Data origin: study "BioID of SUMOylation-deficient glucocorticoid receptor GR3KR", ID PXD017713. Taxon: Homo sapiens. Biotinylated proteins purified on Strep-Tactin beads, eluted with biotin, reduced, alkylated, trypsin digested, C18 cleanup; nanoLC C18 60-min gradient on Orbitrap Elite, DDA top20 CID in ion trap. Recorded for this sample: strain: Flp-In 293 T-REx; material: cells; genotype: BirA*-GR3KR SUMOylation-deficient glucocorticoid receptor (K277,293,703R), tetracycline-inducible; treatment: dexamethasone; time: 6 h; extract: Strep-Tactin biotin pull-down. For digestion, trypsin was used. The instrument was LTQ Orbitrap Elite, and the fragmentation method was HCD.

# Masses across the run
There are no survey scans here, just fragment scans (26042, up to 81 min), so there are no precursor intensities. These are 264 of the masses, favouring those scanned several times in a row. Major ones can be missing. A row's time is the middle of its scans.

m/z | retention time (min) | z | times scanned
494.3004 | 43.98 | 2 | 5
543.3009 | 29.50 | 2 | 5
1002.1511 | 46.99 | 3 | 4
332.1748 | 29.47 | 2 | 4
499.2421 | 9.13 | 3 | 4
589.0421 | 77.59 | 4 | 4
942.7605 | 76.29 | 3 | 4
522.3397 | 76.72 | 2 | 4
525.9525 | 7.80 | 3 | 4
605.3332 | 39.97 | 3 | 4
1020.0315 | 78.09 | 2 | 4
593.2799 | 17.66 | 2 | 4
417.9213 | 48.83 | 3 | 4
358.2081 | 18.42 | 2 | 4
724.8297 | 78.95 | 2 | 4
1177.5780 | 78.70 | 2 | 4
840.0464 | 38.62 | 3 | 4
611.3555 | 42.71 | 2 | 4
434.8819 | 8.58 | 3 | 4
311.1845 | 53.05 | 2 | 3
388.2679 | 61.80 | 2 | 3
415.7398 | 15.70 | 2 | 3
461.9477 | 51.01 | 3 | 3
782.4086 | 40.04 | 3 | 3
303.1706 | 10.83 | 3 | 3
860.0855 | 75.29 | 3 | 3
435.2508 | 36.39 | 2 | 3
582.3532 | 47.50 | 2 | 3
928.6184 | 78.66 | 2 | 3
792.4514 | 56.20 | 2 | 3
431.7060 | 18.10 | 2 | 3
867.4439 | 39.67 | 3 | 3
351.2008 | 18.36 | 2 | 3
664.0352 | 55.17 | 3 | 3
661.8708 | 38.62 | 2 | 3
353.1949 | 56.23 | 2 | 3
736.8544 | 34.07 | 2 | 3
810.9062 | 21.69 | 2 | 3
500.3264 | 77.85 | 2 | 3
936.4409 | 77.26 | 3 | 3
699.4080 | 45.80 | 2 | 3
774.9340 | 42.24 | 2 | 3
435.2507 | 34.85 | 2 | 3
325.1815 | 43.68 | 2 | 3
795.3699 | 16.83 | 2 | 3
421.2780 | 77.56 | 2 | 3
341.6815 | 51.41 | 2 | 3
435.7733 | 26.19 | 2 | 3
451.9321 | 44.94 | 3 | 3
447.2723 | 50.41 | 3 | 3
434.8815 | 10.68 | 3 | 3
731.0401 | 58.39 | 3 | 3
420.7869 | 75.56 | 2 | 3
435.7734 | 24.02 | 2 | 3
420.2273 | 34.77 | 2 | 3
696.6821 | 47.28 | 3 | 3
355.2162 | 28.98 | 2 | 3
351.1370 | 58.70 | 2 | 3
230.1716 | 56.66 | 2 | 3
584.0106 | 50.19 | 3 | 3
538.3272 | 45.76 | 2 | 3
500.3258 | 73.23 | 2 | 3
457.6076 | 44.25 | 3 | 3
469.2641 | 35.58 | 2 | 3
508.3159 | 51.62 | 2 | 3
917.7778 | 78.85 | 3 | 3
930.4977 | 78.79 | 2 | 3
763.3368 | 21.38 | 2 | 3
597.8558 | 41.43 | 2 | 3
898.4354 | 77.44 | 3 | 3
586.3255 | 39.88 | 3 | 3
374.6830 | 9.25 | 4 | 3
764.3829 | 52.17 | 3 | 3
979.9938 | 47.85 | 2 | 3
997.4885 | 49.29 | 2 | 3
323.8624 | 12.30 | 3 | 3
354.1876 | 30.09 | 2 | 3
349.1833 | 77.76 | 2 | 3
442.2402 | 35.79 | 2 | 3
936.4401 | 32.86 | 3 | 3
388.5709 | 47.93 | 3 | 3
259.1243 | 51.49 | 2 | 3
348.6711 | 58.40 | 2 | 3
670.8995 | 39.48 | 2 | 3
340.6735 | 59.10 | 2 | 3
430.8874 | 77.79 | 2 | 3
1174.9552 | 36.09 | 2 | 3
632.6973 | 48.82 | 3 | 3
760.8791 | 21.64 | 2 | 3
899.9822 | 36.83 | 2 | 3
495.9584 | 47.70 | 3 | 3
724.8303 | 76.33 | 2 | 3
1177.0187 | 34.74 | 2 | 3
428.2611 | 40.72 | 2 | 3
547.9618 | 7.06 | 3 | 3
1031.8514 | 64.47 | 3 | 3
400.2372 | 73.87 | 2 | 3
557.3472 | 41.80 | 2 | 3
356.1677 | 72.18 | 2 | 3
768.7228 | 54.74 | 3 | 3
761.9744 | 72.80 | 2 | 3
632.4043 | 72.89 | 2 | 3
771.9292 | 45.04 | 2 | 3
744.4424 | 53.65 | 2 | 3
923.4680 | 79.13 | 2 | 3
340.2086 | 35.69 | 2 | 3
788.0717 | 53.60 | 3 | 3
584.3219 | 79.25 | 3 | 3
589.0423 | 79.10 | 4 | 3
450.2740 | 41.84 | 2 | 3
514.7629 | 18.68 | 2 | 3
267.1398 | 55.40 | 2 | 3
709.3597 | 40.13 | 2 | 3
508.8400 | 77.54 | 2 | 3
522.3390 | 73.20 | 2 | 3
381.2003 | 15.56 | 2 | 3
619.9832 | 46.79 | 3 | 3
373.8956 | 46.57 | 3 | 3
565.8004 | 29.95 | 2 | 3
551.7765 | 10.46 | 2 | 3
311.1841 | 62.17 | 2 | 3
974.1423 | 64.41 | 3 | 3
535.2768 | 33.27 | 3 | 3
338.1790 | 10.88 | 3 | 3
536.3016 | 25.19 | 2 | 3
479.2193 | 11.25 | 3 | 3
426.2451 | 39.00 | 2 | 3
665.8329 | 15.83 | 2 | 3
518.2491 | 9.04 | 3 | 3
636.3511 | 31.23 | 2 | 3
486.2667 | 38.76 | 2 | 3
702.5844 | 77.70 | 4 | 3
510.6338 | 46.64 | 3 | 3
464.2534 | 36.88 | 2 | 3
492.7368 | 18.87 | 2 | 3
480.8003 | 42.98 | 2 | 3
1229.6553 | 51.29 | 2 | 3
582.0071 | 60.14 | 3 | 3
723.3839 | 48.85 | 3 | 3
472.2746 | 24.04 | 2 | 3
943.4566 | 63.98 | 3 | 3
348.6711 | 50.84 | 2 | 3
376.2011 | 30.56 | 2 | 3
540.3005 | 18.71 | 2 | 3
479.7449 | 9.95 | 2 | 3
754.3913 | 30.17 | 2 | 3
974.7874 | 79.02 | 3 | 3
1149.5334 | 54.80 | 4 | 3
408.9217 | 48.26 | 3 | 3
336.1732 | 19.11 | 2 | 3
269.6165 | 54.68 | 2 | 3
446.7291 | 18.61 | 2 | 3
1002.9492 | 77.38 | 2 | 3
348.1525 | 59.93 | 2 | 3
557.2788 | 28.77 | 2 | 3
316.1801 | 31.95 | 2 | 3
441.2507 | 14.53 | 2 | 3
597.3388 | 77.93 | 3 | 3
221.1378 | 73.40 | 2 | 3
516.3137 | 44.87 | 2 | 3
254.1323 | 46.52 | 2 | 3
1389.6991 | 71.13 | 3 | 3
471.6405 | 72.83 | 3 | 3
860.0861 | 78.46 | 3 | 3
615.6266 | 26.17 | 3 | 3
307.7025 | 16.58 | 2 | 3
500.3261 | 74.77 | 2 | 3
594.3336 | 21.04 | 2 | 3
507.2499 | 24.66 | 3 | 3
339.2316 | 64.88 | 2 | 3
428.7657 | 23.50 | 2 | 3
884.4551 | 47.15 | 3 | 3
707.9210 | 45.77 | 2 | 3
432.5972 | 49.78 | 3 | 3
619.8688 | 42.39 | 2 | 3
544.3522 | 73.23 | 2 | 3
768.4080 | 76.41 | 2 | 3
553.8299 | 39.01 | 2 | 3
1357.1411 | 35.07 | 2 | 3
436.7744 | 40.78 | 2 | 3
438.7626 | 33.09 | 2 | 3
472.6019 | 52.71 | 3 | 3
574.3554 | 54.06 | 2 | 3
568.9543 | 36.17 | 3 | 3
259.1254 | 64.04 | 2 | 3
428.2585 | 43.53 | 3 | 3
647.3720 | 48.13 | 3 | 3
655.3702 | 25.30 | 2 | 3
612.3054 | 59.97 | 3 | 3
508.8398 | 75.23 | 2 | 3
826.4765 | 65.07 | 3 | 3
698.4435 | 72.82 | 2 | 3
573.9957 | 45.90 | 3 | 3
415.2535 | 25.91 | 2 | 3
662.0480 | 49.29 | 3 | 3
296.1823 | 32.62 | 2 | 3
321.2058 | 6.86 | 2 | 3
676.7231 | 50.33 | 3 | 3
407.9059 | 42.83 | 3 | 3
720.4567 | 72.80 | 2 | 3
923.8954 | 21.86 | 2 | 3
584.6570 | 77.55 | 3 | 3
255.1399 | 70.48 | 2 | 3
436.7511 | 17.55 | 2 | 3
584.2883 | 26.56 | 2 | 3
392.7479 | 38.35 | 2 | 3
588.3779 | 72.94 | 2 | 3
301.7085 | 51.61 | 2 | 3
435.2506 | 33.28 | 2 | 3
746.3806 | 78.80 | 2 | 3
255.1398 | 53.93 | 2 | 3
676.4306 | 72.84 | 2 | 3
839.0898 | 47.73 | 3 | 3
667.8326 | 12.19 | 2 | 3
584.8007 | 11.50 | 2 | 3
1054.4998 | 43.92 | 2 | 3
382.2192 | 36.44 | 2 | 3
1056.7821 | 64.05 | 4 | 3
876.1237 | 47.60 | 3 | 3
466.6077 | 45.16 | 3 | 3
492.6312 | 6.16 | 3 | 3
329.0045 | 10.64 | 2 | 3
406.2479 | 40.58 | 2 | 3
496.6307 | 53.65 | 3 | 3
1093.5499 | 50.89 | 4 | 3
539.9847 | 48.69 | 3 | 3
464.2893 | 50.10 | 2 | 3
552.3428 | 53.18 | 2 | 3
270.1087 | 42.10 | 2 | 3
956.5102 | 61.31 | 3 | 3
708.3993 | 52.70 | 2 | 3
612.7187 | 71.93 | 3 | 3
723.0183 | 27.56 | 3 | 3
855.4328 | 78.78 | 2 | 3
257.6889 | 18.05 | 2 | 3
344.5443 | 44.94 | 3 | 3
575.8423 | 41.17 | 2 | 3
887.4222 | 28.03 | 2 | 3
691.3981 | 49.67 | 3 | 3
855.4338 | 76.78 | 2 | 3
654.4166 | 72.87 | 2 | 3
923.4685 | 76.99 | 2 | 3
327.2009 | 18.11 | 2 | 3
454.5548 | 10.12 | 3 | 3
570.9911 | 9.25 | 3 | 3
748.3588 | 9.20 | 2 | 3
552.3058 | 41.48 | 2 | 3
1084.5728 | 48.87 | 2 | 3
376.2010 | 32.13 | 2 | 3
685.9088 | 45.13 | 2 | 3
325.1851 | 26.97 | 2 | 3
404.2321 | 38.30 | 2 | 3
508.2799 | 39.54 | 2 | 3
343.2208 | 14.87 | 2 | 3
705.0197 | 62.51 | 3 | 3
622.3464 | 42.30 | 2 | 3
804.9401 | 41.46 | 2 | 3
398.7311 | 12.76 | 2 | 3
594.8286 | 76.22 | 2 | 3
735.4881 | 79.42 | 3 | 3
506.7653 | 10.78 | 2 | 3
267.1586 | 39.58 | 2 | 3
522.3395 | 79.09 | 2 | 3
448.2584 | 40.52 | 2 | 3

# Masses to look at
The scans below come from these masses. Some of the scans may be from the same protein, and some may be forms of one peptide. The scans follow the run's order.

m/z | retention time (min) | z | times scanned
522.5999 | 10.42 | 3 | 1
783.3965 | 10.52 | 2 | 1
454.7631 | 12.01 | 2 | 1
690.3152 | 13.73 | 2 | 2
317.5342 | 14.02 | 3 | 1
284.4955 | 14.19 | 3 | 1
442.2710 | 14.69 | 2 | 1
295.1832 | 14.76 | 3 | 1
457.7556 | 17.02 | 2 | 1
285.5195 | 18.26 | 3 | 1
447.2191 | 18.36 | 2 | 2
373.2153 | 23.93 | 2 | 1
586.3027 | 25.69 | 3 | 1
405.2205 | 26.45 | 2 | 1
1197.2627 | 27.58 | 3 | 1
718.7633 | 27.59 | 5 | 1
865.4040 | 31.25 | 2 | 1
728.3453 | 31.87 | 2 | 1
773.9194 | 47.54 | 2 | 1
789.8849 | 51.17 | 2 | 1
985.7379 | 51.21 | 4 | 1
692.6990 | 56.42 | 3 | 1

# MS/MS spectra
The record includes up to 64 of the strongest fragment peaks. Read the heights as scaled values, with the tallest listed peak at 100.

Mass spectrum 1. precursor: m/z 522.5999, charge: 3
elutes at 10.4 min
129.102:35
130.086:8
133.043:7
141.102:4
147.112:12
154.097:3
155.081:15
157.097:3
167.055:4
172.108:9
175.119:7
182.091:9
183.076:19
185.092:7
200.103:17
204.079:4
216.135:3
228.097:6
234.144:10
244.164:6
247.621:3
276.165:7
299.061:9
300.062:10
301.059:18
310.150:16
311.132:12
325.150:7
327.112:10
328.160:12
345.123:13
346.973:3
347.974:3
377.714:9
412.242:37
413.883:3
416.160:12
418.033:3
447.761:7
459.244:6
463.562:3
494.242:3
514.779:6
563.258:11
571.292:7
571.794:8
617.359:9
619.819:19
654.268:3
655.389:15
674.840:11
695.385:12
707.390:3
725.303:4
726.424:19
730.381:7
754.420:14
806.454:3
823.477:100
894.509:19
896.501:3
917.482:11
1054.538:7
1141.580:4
Top hit: QAQPSC[+57.0215]APASRPPAK
Certainty: high
Source protein: BCL-6 corepressor (BCOR, Q6W2J9)
Identified fragments:
| m/z | ion |
|---|---|
| 129.102 | y1-H2O |
| 130.086 | y1-NH3 |
| 133.043 | C(cam) immonium |
| 147.112 | y1 |
| 157.097 | int PS-CO |
| 172.108 | a2 |
| 182.091 | b2-H2O |
| 183.076 | b2-NH3 |
| 185.092 | int PS |
| 200.103 | b2 |
| 276.165 | y5-NH3++ |
| 310.150 | b3-H2O |
| 311.132 | b3-NH3 |
| 327.112 | int PSC[+57.0215]-H2O |
| 328.160 | b3 |
| 345.123 | int PSC[+57.0215] |
| 412.242 | y8++ |
| 416.160 | int PSC[+57.0215]A |
| 447.761 | y9++ |
| 571.292 | y11++ |
| 571.794 | y11++ iso1 |
| 619.819 | y12++ |
| 654.268 | b6-H2O |
| 655.389 | y6 |
| 674.840 | y13-H2O++ |
| 725.303 | b7-H2O |
| 726.424 | y7 |
| 806.454 | y8-NH3 |
| 823.477 | y8 |
| 894.509 | y9 |
| 1054.538 | y10 |
| 1141.580 | y11 |

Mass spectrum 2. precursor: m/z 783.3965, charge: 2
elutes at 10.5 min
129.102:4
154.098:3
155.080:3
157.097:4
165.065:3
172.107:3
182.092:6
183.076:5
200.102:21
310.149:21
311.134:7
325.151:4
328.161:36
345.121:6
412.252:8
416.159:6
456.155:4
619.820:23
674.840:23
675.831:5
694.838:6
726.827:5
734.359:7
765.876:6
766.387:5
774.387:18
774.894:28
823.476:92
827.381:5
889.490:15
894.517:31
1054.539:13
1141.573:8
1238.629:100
The same neutral mass as scan 1, at another charge and at about the same time. Shared peaks include that scan's b2, b3, y8, y9, y10, y11 and y12++.
Top hit: QAQPSC[+57.0215]APASRPPAK
Certainty: high
Source protein: BCL-6 corepressor (BCOR, Q6W2J9)
Identified fragments:
| m/z | ion |
|---|---|
| 129.102 | y1-H2O |
| 172.107 | a2 |
| 182.092 | b2-H2O |
| 183.076 | b2-NH3 |
| 200.102 | b2 |
| 310.149 | b3-H2O |
| 311.134 | b3-NH3 |
| 328.161 | b3 |
| 345.121 | int PSC[+57.0215] |
| 412.252 | y4 |
| 416.159 | int PSC[+57.0215]A |
| 619.820 | y12++ |
| 674.840 | y13-H2O++ |
| 774.387 | precursor-H2O++ |
| 774.894 | precursor-H2O++ iso1 |
| 823.476 | y8 |
| 894.517 | y9 |
| 1054.539 | y10 |
| 1141.573 | y11 |
| 1238.629 | y12 |

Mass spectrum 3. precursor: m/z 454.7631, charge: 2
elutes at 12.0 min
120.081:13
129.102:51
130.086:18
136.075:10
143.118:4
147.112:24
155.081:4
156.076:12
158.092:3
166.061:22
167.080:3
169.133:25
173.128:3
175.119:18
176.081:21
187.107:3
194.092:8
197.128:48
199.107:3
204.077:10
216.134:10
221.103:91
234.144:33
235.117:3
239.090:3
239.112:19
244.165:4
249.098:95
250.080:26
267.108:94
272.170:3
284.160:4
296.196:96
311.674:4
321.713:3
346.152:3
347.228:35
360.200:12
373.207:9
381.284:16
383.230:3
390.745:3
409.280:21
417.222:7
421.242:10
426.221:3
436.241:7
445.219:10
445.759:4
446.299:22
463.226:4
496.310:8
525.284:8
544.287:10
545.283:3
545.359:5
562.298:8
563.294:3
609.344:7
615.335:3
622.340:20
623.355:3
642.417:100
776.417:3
Top hit: EHPVVISK
Certainty: high
Source protein: Multifunctional protein CAD (CAD, P27708)
Identified fragments:
| m/z | ion |
|---|---|
| 129.102 | y1-H2O |
| 130.086 | y1-NH3 |
| 147.112 | y1 |
| 169.133 | int PV-CO |
| 197.128 | int PV |
| 216.134 | y2-H2O |
| 234.144 | y2 |
| 235.117 | int HP |
| 239.112 | a2 |
| 249.098 | b2-H2O |
| 267.108 | b2 |
| 296.196 | int PVV |
| 321.713 | y6++ |
| 346.152 | b3-H2O |
| 347.228 | y3 |
| 409.280 | int PVVI |
| 445.219 | b4-H2O |
| 445.759 | precursor-H2O++ |
| 446.299 | y4 |
| 463.226 | b4 |
| 496.310 | int PVVIS |
| 544.287 | b5-H2O |
| 545.359 | y5 |
| 562.298 | b5 |
| 642.417 | y6 |
Probable co-eluting peptide: MGPPVGGHR/2 at m/z 454.23, with y1 175.119, y4 426.221, y5 525.284, y6 622.340, y8 776.417

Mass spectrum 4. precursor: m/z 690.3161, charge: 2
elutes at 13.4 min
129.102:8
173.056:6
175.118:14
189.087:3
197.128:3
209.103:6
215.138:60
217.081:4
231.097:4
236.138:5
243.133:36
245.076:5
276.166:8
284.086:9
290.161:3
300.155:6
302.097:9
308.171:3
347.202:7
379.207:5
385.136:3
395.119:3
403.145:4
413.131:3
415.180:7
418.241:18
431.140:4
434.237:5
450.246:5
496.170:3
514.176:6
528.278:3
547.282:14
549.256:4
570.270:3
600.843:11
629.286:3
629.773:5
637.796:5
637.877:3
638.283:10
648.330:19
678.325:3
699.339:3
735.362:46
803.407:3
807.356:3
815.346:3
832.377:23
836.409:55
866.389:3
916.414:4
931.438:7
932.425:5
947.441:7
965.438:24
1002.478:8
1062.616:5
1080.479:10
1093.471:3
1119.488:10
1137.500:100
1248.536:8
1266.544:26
Top hit: IEGDETSTEAATR
Certainty: high
Source protein: DNA-directed RNA polymerases I, II, and III subunit RPABC3 (POLR2H, P52434)
Identified fragments:
| m/z | ion |
|---|---|
| 173.056 | int GD |
| 175.118 | y1 |
| 189.087 | int TS |
| 215.138 | a2 |
| 217.081 | int DE-CO |
| 231.097 | int ET |
| 243.133 | b2 |
| 245.076 | int DE |
| 276.166 | y2 |
| 284.086 | int EGD-H2O |
| 300.155 | b3 |
| 302.097 | int EGD |
| 347.202 | y3 |
| 403.145 | int GDET |
| 415.180 | b4 |
| 418.241 | y4 |
| 431.140 | int EGDE |
| 547.282 | y5 |
| 648.330 | y6 |
| 735.362 | y7 |
| 815.346 | b8-H2O |
| 836.409 | y8 |
| 947.441 | y9-H2O |
| 1080.479 | y10 |
| 1119.488 | y11-H2O |
| 1137.500 | y11 |
| 1248.536 | y12-H2O |
| 1266.544 | y12 |

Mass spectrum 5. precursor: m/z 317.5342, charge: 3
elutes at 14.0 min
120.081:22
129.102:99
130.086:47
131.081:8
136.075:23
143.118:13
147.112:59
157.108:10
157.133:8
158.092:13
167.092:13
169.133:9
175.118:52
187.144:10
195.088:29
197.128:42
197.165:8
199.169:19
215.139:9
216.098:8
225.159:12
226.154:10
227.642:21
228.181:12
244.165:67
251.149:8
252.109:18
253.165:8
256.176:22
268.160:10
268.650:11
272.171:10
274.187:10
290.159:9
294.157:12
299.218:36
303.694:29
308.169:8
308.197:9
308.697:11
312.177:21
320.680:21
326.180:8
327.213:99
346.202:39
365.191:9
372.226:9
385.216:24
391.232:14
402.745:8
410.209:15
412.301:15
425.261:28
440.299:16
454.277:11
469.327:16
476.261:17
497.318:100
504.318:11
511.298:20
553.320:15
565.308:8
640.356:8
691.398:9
Top hit: RVALGHGLK
Certainty: high
Source protein: FACT complex subunit SSRP1 (SSRP1, Q08945)
Identified fragments:
| m/z | ion |
|---|---|
| 120.081 | b2-NH3++ |
| 129.102 | y1-H2O |
| 130.086 | y1-NH3 |
| 147.112 | y1 |
| 227.642 | y4++ |
| 228.181 | a2 |
| 252.109 | int GHG |
| 256.176 | b2 |
| 299.218 | a3 |
| 308.169 | int LGH |
| 327.213 | b3 |
| 346.202 | b7++ |
| 365.191 | int LGHG |
| 402.745 | b8++ |
| 412.301 | a4 |
| 440.299 | b4 |
| 454.277 | y4 |
| 469.327 | a5 |
| 497.318 | b5 |
| 511.298 | y5 |
| 691.398 | b7 |

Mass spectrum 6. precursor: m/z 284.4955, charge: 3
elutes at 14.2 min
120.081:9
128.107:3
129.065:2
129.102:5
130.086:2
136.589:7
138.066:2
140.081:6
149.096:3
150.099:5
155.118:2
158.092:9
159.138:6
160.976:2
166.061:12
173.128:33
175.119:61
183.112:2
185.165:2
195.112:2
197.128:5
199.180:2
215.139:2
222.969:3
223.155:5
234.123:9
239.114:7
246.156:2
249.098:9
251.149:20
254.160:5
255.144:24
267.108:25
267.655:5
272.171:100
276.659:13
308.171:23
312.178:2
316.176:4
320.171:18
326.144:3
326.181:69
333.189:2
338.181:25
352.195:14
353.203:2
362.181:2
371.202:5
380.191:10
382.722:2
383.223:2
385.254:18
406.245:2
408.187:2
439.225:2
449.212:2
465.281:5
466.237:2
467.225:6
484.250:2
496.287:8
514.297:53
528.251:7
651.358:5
Top hit: SIHEIPR
Certainty: high
Source protein: Nuclear receptor corepressor 1 (NCOR1, O75376) (or a close relative)
Identified fragments:
| m/z | ion |
|---|---|
| 136.589 | y2++ |
| 158.092 | y1-NH3 |
| 173.128 | a2 |
| 175.119 | y1 |
| 183.112 | b2-H2O |
| 223.155 | int IH-CO |
| 239.114 | int HE-CO |
| 249.098 | int HE-H2O |
| 251.149 | int IH |
| 254.160 | y2-H2O |
| 255.144 | y2-NH3 |
| 267.108 | int HE |
| 272.171 | y2 |
| 320.171 | b3-H2O |
| 326.181 | y5++ |
| 338.181 | b3 |
| 362.181 | int IHE-H2O |
| 380.191 | int IHE |
| 382.722 | y6++ |
| 385.254 | y3 |
| 439.225 | a4 |
| 449.212 | b4-H2O |
| 467.225 | b4 |
| 496.287 | y4-H2O |
| 514.297 | y4 |
| 651.358 | y5 |

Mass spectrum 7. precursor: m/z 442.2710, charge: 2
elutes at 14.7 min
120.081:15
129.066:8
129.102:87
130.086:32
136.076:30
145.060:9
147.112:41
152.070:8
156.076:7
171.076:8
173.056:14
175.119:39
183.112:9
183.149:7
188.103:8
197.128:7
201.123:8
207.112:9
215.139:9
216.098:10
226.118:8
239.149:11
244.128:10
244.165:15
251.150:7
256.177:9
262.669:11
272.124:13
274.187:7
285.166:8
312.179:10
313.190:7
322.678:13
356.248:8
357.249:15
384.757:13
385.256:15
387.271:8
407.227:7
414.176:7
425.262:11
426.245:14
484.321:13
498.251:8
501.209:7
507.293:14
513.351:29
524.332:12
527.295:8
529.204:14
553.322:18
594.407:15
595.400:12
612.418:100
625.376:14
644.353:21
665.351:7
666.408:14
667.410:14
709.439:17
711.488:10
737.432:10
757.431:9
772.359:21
Top hit: DGVVRPLK
Certainty: high
Source protein: Fatty acid synthase (FASN, P49327)
Identified fragments:
| m/z | ion |
|---|---|
| 129.102 | y1-H2O |
| 130.086 | y1-NH3 |
| 145.060 | a2 |
| 147.112 | y1 |
| 173.056 | b2 |
| 244.128 | a3 |
| 272.124 | b3 |
| 356.248 | y6++ |
| 357.249 | y3 |
| 384.757 | y7++ |
| 513.351 | y4 |
| 527.295 | b5 |
| 595.400 | y5-NH3 |
| 612.418 | y5 |
| 709.439 | a7 |
| 711.488 | y6 |
| 737.432 | b7 |

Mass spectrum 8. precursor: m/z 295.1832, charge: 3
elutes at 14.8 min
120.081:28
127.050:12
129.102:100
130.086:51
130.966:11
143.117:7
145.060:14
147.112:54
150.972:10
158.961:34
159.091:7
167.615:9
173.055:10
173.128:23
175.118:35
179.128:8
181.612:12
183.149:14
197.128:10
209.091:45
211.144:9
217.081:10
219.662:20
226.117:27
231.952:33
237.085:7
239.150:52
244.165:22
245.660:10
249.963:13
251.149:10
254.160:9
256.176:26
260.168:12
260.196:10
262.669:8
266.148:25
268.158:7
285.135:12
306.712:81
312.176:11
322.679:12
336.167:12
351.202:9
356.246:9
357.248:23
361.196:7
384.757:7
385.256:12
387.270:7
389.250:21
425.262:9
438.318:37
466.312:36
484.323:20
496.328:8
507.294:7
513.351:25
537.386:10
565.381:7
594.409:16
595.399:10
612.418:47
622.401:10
Same neutral mass as scan 7, in a different charge state and at about the same time. Shared peaks include scan 7's b2, y1, y3, y4, y5, y6++ and y7++.
Top hit: DGVVRPLK
Certainty: high
Source protein: Fatty acid synthase (FASN, P49327)
Identified fragments:
| m/z | ion |
|---|---|
| 129.102 | y1-H2O |
| 130.086 | y1-NH3 |
| 145.060 | a2 |
| 147.112 | y1 |
| 173.055 | b2 |
| 179.128 | y3++ |
| 260.196 | y2 |
| 306.712 | y5++ |
| 356.246 | y6++ |
| 357.248 | y3 |
| 384.757 | y7++ |
| 466.312 | int VRPL |
| 496.328 | y4-NH3 |
| 513.351 | y4 |
| 612.418 | y5 |

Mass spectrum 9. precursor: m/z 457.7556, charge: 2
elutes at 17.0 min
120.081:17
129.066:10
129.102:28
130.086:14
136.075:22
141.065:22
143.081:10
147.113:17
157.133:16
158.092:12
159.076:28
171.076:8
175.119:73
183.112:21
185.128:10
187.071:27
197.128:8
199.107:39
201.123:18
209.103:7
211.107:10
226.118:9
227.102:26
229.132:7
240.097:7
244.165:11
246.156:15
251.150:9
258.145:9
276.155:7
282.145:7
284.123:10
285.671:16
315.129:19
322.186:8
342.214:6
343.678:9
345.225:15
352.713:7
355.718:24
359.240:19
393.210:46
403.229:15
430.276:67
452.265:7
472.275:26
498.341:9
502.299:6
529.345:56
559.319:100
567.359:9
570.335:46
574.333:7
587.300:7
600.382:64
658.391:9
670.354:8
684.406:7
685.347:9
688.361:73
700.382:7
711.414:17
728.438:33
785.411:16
Top hit: [+57.0215]-EQAIGAIR
Certainty: fairly high
Source protein: UPF0488 protein C8orf33 (C8orf33, Q9H7E9)
Identified fragments:
| m/z | ion |
|---|---|
| 158.092 | y1-NH3 |
| 159.076 | a1 |
| 175.119 | y1 |
| 187.071 | b1 |
| 315.129 | b2 |
| 342.214 | y3-NH3 |
| 359.240 | y3 |
| 529.345 | y5 |
| 600.382 | y6 |
| 711.414 | y7-NH3 |
| 728.438 | y7 |

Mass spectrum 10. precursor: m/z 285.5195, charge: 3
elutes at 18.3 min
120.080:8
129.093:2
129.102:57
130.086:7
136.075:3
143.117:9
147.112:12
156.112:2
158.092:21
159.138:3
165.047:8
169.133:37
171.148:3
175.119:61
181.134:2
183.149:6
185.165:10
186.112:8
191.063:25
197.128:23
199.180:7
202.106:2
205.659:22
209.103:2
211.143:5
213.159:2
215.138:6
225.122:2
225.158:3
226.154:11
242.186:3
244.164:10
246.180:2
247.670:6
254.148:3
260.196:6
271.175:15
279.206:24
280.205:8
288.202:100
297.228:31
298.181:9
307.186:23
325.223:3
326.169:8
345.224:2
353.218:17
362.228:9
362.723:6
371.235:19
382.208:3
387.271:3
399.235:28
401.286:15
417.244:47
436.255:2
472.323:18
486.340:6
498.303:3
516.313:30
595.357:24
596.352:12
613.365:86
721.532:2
Top hit: LKPVELR
Certainty: high
Source protein: DNA-dependent protein kinase catalytic subunit (PRKDC, P78527) (or a close relative)
Identified fragments:
| m/z | ion |
|---|---|
| 158.092 | y1-NH3 |
| 169.133 | int PV-CO |
| 175.119 | y1 |
| 197.128 | int PV |
| 211.143 | b4-NH3++ |
| 225.158 | b2-NH3 |
| 226.154 | int KP |
| 242.186 | b2 |
| 271.175 | y2-NH3 |
| 288.202 | y2 |
| 298.181 | y5-H2O++ |
| 307.186 | y5++ |
| 325.223 | int KPV |
| 326.169 | int PVE |
| 362.228 | y6-H2O++ |
| 362.723 | y6-NH3++ |
| 371.235 | y6++ |
| 399.235 | y3-H2O |
| 417.244 | y3 |
| 498.303 | y4-H2O |
| 516.313 | y4 |
| 595.357 | y5-H2O |
| 613.365 | y5 |

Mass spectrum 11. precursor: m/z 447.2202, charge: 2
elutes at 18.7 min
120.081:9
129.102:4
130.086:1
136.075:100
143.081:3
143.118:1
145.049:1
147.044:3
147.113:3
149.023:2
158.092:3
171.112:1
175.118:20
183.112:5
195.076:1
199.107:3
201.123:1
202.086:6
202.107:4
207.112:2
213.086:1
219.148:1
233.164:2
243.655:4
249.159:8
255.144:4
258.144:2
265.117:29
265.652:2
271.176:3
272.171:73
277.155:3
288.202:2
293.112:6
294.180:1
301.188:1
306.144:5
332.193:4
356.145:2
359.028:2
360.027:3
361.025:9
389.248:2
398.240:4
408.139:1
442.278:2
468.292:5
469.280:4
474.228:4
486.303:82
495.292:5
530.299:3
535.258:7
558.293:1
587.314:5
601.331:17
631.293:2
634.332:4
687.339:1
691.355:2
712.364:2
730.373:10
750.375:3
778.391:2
Top hit: YEDPTLR
Certainty: high
Source protein: BCL-6 corepressor (BCOR, Q6W2J9)
Identified fragments:
| m/z | ion |
|---|---|
| 136.075 | Y immonium |
| 158.092 | y1-NH3 |
| 171.112 | int PT-CO |
| 175.118 | y1 |
| 199.107 | int PT |
| 213.086 | int DP |
| 243.655 | y4++ |
| 265.117 | a2 |
| 271.176 | y2-NH3 |
| 288.202 | y2 |
| 293.112 | b2 |
| 389.248 | y3 |
| 408.139 | b3 |
| 468.292 | y4-H2O |
| 469.280 | y4-NH3 |
| 486.303 | y4 |
| 601.331 | y5 |
| 712.364 | y6-H2O |
| 730.373 | y6 |
Probable co-eluting peptide: AAYLSDPR/2 at m/z 446.73, with b2 143.081, y2 272.171, b3 306.144, y4 474.228, y5 587.314, y6 750.375

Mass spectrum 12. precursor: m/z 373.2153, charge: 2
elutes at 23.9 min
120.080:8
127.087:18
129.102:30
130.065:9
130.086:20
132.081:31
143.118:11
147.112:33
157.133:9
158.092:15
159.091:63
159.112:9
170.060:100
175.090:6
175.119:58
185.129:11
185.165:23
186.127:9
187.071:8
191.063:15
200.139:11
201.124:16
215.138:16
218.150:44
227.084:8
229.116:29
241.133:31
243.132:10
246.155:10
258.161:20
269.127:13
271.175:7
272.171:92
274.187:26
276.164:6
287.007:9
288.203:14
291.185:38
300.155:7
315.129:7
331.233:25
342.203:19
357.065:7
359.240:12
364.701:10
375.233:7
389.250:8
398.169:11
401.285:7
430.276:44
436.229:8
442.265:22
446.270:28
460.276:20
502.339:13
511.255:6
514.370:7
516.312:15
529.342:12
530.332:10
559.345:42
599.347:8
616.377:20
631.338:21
Top hit: DAIASLR
Certainty: medium
Identified fragments:
| m/z | ion |
|---|---|
| 158.092 | y1-NH3 |
| 175.119 | y1 |
| 187.071 | b2 |
| 271.175 | y2-NH3 |
| 288.203 | y2 |
| 300.155 | b3 |
| 364.701 | precursor-NH3++ |
| 375.233 | y3 |
| 446.270 | y4 |

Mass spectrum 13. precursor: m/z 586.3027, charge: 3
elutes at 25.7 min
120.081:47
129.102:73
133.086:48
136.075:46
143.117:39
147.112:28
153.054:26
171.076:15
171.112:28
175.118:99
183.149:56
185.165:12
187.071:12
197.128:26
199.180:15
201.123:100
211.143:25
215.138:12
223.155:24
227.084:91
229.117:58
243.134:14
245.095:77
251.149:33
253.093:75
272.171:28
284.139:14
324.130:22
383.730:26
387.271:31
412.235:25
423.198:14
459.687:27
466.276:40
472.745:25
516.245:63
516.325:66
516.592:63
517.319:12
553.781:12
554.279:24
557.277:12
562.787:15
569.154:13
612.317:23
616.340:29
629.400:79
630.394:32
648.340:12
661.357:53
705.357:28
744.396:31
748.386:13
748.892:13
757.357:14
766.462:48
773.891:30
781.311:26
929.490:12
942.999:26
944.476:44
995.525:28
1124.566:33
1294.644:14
Top hit: PLHDAVENDHLEIVR
Certainty: high
Source protein: BCL-6 corepressor (BCOR, Q6W2J9)
Identified fragments:
| m/z | ion |
|---|---|
| 175.118 | y1 |
| 183.149 | a2 |
| 211.143 | b2 |
| 324.130 | int HDA |
| 383.730 | y6++ |
| 387.271 | y3 |
| 423.198 | int HDAV |
| 553.781 | y9-H2O++ |
| 554.279 | y9-NH3++ |
| 562.787 | y9++ |
| 612.317 | y10++ |
| 629.400 | y5 |
| 705.357 | y12++ |
| 766.462 | y6 |
| 773.891 | y13++ |
| 995.525 | y8 |
| 1124.566 | y9 |

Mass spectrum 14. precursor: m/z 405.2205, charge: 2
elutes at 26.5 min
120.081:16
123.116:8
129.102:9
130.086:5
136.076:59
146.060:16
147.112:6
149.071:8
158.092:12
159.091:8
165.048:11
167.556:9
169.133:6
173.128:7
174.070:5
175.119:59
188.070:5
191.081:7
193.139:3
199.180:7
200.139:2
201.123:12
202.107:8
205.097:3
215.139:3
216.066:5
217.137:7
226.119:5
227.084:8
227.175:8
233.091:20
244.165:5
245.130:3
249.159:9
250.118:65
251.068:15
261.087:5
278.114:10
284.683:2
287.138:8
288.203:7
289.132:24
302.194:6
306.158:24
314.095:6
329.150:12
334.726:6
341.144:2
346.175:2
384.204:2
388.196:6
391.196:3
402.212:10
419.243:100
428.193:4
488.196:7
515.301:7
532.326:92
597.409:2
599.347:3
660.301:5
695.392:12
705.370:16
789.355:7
Top hit: YGGLLMR
Certainty: fairly high
Source protein: DNA-directed RNA polymerases I, II, and III subunit RPABC3 (POLR2H, P52434)
Identified fragments:
| m/z | ion |
|---|---|
| 136.076 | Y immonium |
| 158.092 | y1-NH3 |
| 175.119 | y1 |
| 199.180 | int LL-CO |
| 217.137 | int LM-CO |
| 227.175 | int LL |
| 245.130 | int LM |
| 250.118 | a3 |
| 278.114 | b3 |
| 289.132 | y2-NH3 |
| 306.158 | y2 |
| 391.196 | b4 |
| 402.212 | y3-NH3 |
| 419.243 | y3 |
| 515.301 | y4-NH3 |
| 532.326 | y4 |

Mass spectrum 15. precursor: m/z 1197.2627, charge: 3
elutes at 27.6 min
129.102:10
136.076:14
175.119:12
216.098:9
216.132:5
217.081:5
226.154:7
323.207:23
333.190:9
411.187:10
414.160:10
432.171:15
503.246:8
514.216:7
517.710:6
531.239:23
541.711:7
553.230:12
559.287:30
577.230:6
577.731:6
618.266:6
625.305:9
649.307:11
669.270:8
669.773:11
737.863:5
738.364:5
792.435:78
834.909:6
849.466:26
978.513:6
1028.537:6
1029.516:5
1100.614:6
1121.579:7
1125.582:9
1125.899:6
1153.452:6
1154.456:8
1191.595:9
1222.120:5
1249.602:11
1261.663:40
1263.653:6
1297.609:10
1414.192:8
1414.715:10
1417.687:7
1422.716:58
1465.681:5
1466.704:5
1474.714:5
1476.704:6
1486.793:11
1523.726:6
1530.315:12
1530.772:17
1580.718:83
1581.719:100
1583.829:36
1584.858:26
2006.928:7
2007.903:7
Top hit: TDTNVSKPSFAAESVGQSAEPPKPSVEPALQQHR
Certainty: fairly high
Source protein: BCL-6 corepressor (BCOR, Q6W2J9)
Identified fragments:
| m/z | ion |
|---|---|
| 175.119 | y1 |
| 217.081 | b2 |
| 323.207 | int PPK |
| 414.160 | b4-H2O |
| 432.171 | b4 |
| 503.246 | a5 |
| 514.216 | b5-NH3 |
| 531.239 | b5 |
| 618.266 | b6 |
| 792.435 | y14++ |
| 849.466 | y7 |
| 978.513 | y8 |
| 1028.537 | y19++ |
| 1121.579 | y21++ |
| 1191.595 | precursor-NH3+++ |
| 1261.663 | y11 |
| 1414.192 | y27-NH3++ |
| 1422.716 | y27++ |
| 2006.928 | b20 |

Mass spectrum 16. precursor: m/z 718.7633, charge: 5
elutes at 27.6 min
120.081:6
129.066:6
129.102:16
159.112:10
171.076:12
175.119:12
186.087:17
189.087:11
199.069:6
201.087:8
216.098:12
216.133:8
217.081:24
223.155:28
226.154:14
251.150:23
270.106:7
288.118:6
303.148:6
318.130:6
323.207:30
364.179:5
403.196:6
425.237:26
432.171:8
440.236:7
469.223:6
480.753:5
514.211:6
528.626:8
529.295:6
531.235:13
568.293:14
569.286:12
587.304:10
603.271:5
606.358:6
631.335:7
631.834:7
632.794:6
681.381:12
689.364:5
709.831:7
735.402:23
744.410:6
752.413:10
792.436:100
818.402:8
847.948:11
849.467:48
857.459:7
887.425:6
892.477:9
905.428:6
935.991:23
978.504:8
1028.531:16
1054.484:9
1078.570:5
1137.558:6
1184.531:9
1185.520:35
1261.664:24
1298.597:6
The same neutral mass as scan 15, in a different charge state and at about the same time. The peaks in common include that scan's b4, b5, y1, y7, y8, y11, y14++ and y19++.
Top hit: TDTNVSKPSFAAESVGQSAEPPKPSVEPALQQHR
Certainty: fairly high
Source protein: BCL-6 corepressor (BCOR, Q6W2J9)
Identified fragments:
| m/z | ion |
|---|---|
| 120.081 | F immonium |
| 175.119 | y1 |
| 186.087 | int GQ |
| 189.087 | a2 |
| 199.069 | b2-H2O |
| 201.087 | int AE |
| 216.098 | int TN |
| 216.133 | int SK |
| 217.081 | b2 |
| 226.154 | int KP |
| 270.106 | int AES-H2O |
| 288.118 | int AES |
| 318.130 | b3 |
| 323.207 | int PPK |
| 403.196 | int PSFA |
| 425.237 | y7++ |
| 432.171 | b4 |
| 440.236 | y3 |
| 480.753 | y8-H2O++ |
| 514.211 | b5-NH3 |
| 528.626 | y14+++ |
| 531.235 | b5 |
| 568.293 | y4 |
| 606.358 | int PPKPSV |
| 631.335 | y11++ |
| 631.834 | y11++ iso1 |
| 681.381 | y5 |
| 709.831 | b14-NH3++ |
| 752.413 | y6 |
| 792.436 | y14++ |
| 847.948 | y15-H2O++ |
| 849.467 | y7 |
| 892.477 | y16++ |
| 935.991 | y17++ |
| 978.504 | y8 |
| 1028.531 | y19++ |
| 1261.664 | y11 |

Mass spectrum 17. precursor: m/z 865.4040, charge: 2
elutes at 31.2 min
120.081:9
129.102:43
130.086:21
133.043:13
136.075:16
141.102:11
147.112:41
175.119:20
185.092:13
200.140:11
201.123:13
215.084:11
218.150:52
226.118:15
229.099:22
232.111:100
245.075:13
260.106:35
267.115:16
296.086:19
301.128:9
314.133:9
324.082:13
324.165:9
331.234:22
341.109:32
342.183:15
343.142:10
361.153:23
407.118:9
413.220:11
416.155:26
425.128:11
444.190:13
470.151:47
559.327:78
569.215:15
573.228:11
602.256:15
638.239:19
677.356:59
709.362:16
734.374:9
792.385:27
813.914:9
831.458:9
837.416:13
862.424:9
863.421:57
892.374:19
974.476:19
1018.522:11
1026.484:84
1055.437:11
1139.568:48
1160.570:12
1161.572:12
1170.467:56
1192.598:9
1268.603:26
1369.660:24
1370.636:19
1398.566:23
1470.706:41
Top hit: C[+57.0215]VTTELYADSSQLSR
Certainty: high
Source protein: BCL-6 corepressor (BCOR, Q6W2J9)
Identified fragments:
| m/z | ion |
|---|---|
| 133.043 | a1 |
| 136.075 | Y immonium |
| 175.119 | y1 |
| 201.123 | int VT |
| 232.111 | a2 |
| 260.106 | b2 |
| 343.142 | b3-H2O |
| 361.153 | b3 |
| 444.190 | b4-H2O |
| 573.228 | b5-H2O |
| 677.356 | y6 |
| 792.385 | y7 |
| 863.421 | y8 |
| 1026.484 | y9 |
| 1139.568 | y10 |
| 1268.603 | y11 |
| 1369.660 | y12 |
| 1470.706 | y13 |

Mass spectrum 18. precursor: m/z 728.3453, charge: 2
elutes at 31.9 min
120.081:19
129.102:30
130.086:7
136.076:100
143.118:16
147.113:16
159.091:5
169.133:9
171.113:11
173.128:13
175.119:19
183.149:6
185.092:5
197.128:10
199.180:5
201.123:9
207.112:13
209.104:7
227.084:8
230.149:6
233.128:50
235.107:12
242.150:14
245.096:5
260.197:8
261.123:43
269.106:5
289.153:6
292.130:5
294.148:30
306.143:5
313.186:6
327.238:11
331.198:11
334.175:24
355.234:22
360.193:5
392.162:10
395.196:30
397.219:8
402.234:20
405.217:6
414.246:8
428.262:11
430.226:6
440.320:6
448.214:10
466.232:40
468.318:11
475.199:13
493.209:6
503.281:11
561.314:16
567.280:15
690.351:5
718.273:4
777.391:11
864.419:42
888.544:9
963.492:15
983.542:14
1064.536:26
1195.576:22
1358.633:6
Top hit: PYMTVSSEFPAAR
Certainty: fairly high
Source protein: BCL-6 corepressor (BCOR, Q6W2J9)
Identified fragments:
| m/z | ion |
|---|---|
| 120.081 | F immonium |
| 136.076 | Y immonium |
| 173.128 | int TV-CO |
| 175.119 | y1 |
| 201.123 | int TV |
| 233.128 | a2 |
| 261.123 | b2 |
| 392.162 | b3 |
| 397.219 | y4-NH3 |
| 414.246 | y4 |
| 475.199 | b4-H2O |
| 493.209 | b4 |
| 561.314 | y5 |
| 690.351 | y6 |
| 777.391 | y7 |
| 864.419 | y8 |
| 963.492 | y9 |
| 1064.536 | y10 |
| 1195.576 | y11 |
| 1358.633 | y12 |

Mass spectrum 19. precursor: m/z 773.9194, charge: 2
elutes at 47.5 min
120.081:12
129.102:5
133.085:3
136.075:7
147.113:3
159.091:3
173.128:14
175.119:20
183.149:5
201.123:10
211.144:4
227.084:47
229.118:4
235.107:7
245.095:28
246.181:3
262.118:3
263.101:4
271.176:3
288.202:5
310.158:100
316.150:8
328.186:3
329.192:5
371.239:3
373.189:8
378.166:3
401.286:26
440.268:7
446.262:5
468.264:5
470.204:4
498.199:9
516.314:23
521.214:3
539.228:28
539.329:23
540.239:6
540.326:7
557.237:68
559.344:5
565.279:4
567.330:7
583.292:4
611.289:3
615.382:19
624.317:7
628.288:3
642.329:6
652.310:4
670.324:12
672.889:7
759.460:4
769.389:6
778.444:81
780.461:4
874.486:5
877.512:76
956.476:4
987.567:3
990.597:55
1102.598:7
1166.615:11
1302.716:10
Top hit: SDK[+226.0776]LVYVDLLR
Certainty: fairly high
Source protein: BCL-6 corepressor (BCOR, Q6W2J9)
Identified fragments:
| m/z | ion |
|---|---|
| 136.075 | Y immonium |
| 175.119 | y1 |
| 201.123 | int DL-CO |
| 229.118 | int DL |
| 271.176 | y2-NH3 |
| 288.202 | y2 |
| 328.186 | int VDL |
| 378.166 | int YVD |
| 401.286 | y3 |
| 440.268 | int K[+226.0776]L-CO |
| 468.264 | int K[+226.0776]L |
| 470.204 | int DK[+226.0776] |
| 516.314 | y4 |
| 539.228 | b3-H2O |
| 557.237 | b3 |
| 567.330 | int K[+226.0776]LV |
| 583.292 | int DK[+226.0776]L |
| 615.382 | y5 |
| 642.329 | a4 |
| 652.310 | b4-H2O |
| 670.324 | b4 |
| 672.889 | y9++ |
| 769.389 | b5 |
| 778.444 | y6 |
| 877.512 | y7 |
| 990.597 | y8 |

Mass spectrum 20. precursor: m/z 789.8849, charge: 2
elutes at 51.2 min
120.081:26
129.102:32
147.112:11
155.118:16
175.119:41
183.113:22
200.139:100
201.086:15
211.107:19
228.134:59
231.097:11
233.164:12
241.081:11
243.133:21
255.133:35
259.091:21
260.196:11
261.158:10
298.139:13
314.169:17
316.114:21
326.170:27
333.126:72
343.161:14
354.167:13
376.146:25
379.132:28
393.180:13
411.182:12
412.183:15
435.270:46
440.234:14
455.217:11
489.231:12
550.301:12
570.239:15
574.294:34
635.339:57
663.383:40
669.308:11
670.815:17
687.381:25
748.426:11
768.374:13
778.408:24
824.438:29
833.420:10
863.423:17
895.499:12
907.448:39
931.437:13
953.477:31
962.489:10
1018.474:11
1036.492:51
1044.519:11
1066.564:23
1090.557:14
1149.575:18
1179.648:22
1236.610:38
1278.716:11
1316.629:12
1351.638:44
Top hit: NLDSLEEDLDFLR
Certainty: high
Source protein: Prefoldin subunit 3 (VBP1, P61758)
Identified fragments:
| m/z | ion |
|---|---|
| 120.081 | F immonium |
| 175.119 | y1 |
| 200.139 | a2 |
| 211.107 | b2-NH3 |
| 228.134 | b2 |
| 343.161 | b3 |
| 412.183 | b4-H2O |
| 435.270 | y3 |
| 550.301 | y4 |
| 663.383 | y5 |
| 778.408 | y6 |
| 907.448 | y7 |
| 1018.474 | y8-H2O |
| 1036.492 | y8 |
| 1149.575 | y9 |
| 1236.610 | y10 |
| 1351.638 | y11 |

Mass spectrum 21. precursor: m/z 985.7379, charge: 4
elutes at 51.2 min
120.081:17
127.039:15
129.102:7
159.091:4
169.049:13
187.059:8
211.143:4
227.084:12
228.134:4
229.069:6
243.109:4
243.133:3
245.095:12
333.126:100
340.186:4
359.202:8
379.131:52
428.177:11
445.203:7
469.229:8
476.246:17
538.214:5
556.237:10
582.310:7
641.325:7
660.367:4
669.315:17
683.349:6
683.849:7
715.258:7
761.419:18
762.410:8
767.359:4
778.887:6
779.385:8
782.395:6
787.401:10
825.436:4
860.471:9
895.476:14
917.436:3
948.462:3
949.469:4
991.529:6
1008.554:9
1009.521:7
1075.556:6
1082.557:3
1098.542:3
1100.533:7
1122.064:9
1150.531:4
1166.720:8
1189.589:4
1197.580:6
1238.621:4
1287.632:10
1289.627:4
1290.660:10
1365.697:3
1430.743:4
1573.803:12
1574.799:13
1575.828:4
Top hit: LPELELEAIDNQFGQPGTGDQIPWTNNTVTAINQSK at M+1
Certainty: medium
Other contenders: LPELELEAIDN[+0.9840]QFGQPGTGDQIPWTNNTVTAINQSK - very low
Source protein: Nuclear receptor coactivator 1 (NCOA1, Q15788)
Identified fragments, assuming the first:
| m/z | ion |
|---|---|
| 120.081 | F immonium |
| 129.102 | y1-H2O |
| 159.091 | W immonium |
| 211.143 | b2 |
| 340.186 | b3 |
| 428.177 | int PGTGD |
| 469.229 | int PELE |
| 476.246 | y4 |
| 556.237 | int PGTGDQ |
| 582.310 | b5 |
| 660.367 | y6 |
| 761.419 | y7 |
| 778.887 | y14-NH3++ |
| 779.385 | y14-NH3++ iso1 |
| 787.401 | y14++ |
| 860.471 | y8 |
| 895.476 | b8 |
| 1008.554 | b9 |
| 1075.556 | y10 |
| 1287.632 | y24++ |
| 1290.660 | y12 |
| 1365.697 | b12 |
| 1573.803 | y14 |
| 1574.799 | y14 iso1 |

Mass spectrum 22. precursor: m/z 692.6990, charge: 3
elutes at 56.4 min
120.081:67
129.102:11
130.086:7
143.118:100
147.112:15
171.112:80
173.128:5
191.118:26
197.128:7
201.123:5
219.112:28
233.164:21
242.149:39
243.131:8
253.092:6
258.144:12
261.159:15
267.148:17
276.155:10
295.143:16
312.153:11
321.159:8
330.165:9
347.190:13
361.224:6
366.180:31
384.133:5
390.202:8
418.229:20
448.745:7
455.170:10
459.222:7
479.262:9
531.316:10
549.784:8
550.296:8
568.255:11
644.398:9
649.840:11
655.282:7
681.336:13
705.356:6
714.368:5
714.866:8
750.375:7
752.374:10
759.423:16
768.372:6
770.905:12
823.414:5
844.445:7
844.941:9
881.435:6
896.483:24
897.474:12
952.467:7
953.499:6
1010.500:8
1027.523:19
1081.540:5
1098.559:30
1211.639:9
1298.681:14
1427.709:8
Top hit: AVAFFLESIAMHDIIAAEK
Certainty: high
Source protein: DNA-dependent protein kinase catalytic subunit (PRKDC, P78527)
Identified fragments:
| m/z | ion |
|---|---|
| 120.081 | F immonium |
| 129.102 | y1-H2O |
| 130.086 | y1-NH3 |
| 143.118 | a2 |
| 147.112 | y1 |
| 171.112 | b2 |
| 173.128 | int SI-CO |
| 191.118 | int AF-CO |
| 201.123 | int SI |
| 219.112 | int AF |
| 233.164 | int FL-CO |
| 242.149 | b3 |
| 253.092 | int HD |
| 258.144 | y2-H2O |
| 261.159 | int FL |
| 267.148 | int FF-CO |
| 276.155 | y2 |
| 295.143 | int FF |
| 330.165 | y3-NH3 |
| 347.190 | y3 |
| 366.180 | int AFF |
| 384.133 | int MHD |
| 390.202 | int FLE |
| 418.229 | y4 |
| 448.745 | y8++ |
| 455.170 | int AMHD |
| 479.262 | int AFFL |
| 531.316 | y5 |
| 549.784 | y10++ |
| 644.398 | y6 |
| 649.840 | y12++ |
| 705.356 | y13-H2O++ |
| 714.368 | y13++ |
| 714.866 | y13++ iso1 |
| 759.423 | y7 |
| 770.905 | y14++ |
| 844.445 | y15++ |
| 844.941 | y15++ iso1 |
| 896.483 | y8 |
| 953.499 | y17++ |
| 1010.500 | y9-NH3 |
| 1027.523 | y9 |
| 1081.540 | y10-NH3 |
| 1098.559 | y10 |
| 1211.639 | y11 |
| 1298.681 | y12 |
| 1427.709 | y13 |

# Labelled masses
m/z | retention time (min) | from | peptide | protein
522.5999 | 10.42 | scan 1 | QAQPSC[+57.0215]APASRPPAK | BCOR
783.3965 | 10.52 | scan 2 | QAQPSC[+57.0215]APASRPPAK | BCOR
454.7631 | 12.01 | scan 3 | EHPVVISK | CAD
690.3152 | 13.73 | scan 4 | IEGDETSTEAATR | POLR2H
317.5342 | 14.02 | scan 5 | RVALGHGLK | SSRP1
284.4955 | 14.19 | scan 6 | SIHEIPR | NCOR1 (or a close relative)
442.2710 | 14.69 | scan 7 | DGVVRPLK | FASN
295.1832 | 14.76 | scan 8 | DGVVRPLK | FASN
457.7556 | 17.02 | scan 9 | [+57.0215]-EQAIGAIR | C8orf33
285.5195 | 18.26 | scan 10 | LKPVELR | PRKDC (or a close relative)
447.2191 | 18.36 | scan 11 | YEDPTLR | BCOR
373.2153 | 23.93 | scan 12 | DAIASLR (uncertain) | -
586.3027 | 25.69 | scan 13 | PLHDAVENDHLEIVR | BCOR
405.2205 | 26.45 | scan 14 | YGGLLMR | POLR2H
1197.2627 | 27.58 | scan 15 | TDTNVSKPSFAAESVGQSAEPPKPSVEPALQQHR | BCOR
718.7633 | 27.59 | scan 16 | TDTNVSKPSFAAESVGQSAEPPKPSVEPALQQHR | BCOR
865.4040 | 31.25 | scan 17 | C[+57.0215]VTTELYADSSQLSR | BCOR
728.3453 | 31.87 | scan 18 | PYMTVSSEFPAAR | BCOR
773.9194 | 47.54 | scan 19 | SDK[+226.0776]LVYVDLLR | BCOR
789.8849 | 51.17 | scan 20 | NLDSLEEDLDFLR | VBP1
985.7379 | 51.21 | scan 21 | LPELELEAIDNQFGQPGTGDQIPWTNNTVTAINQSK at M+1 (uncertain) | NCOA1
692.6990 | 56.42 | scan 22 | AVAFFLESIAMHDIIAAEK | PRKDC

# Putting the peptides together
- Scans 1, 2, 11, 13, 15, 16, 17, 18 and 19: 7 peptides of BCL-6 corepressor (BCOR, Q6W2J9). These scans cover residues 375-387, 755-761, 800-810, 817-850, 979-993, 1306-1320 and 1533-1547 of its 1755 residues.
- Scans 4 and 14: 2 peptides of DNA-directed RNA polymerases I, II, and III subunit RPABC3 (POLR2H, P52434). These scans cover residues 99-111 and 118-124 of its 150 residues.
- Scans 10 and 22: 2 peptides of DNA-dependent protein kinase catalytic subunit (PRKDC, P78527). These scans cover residues 1293-1311 and 2446-2452 of its 4128 residues. 1 of the peptides could also come from a close relative.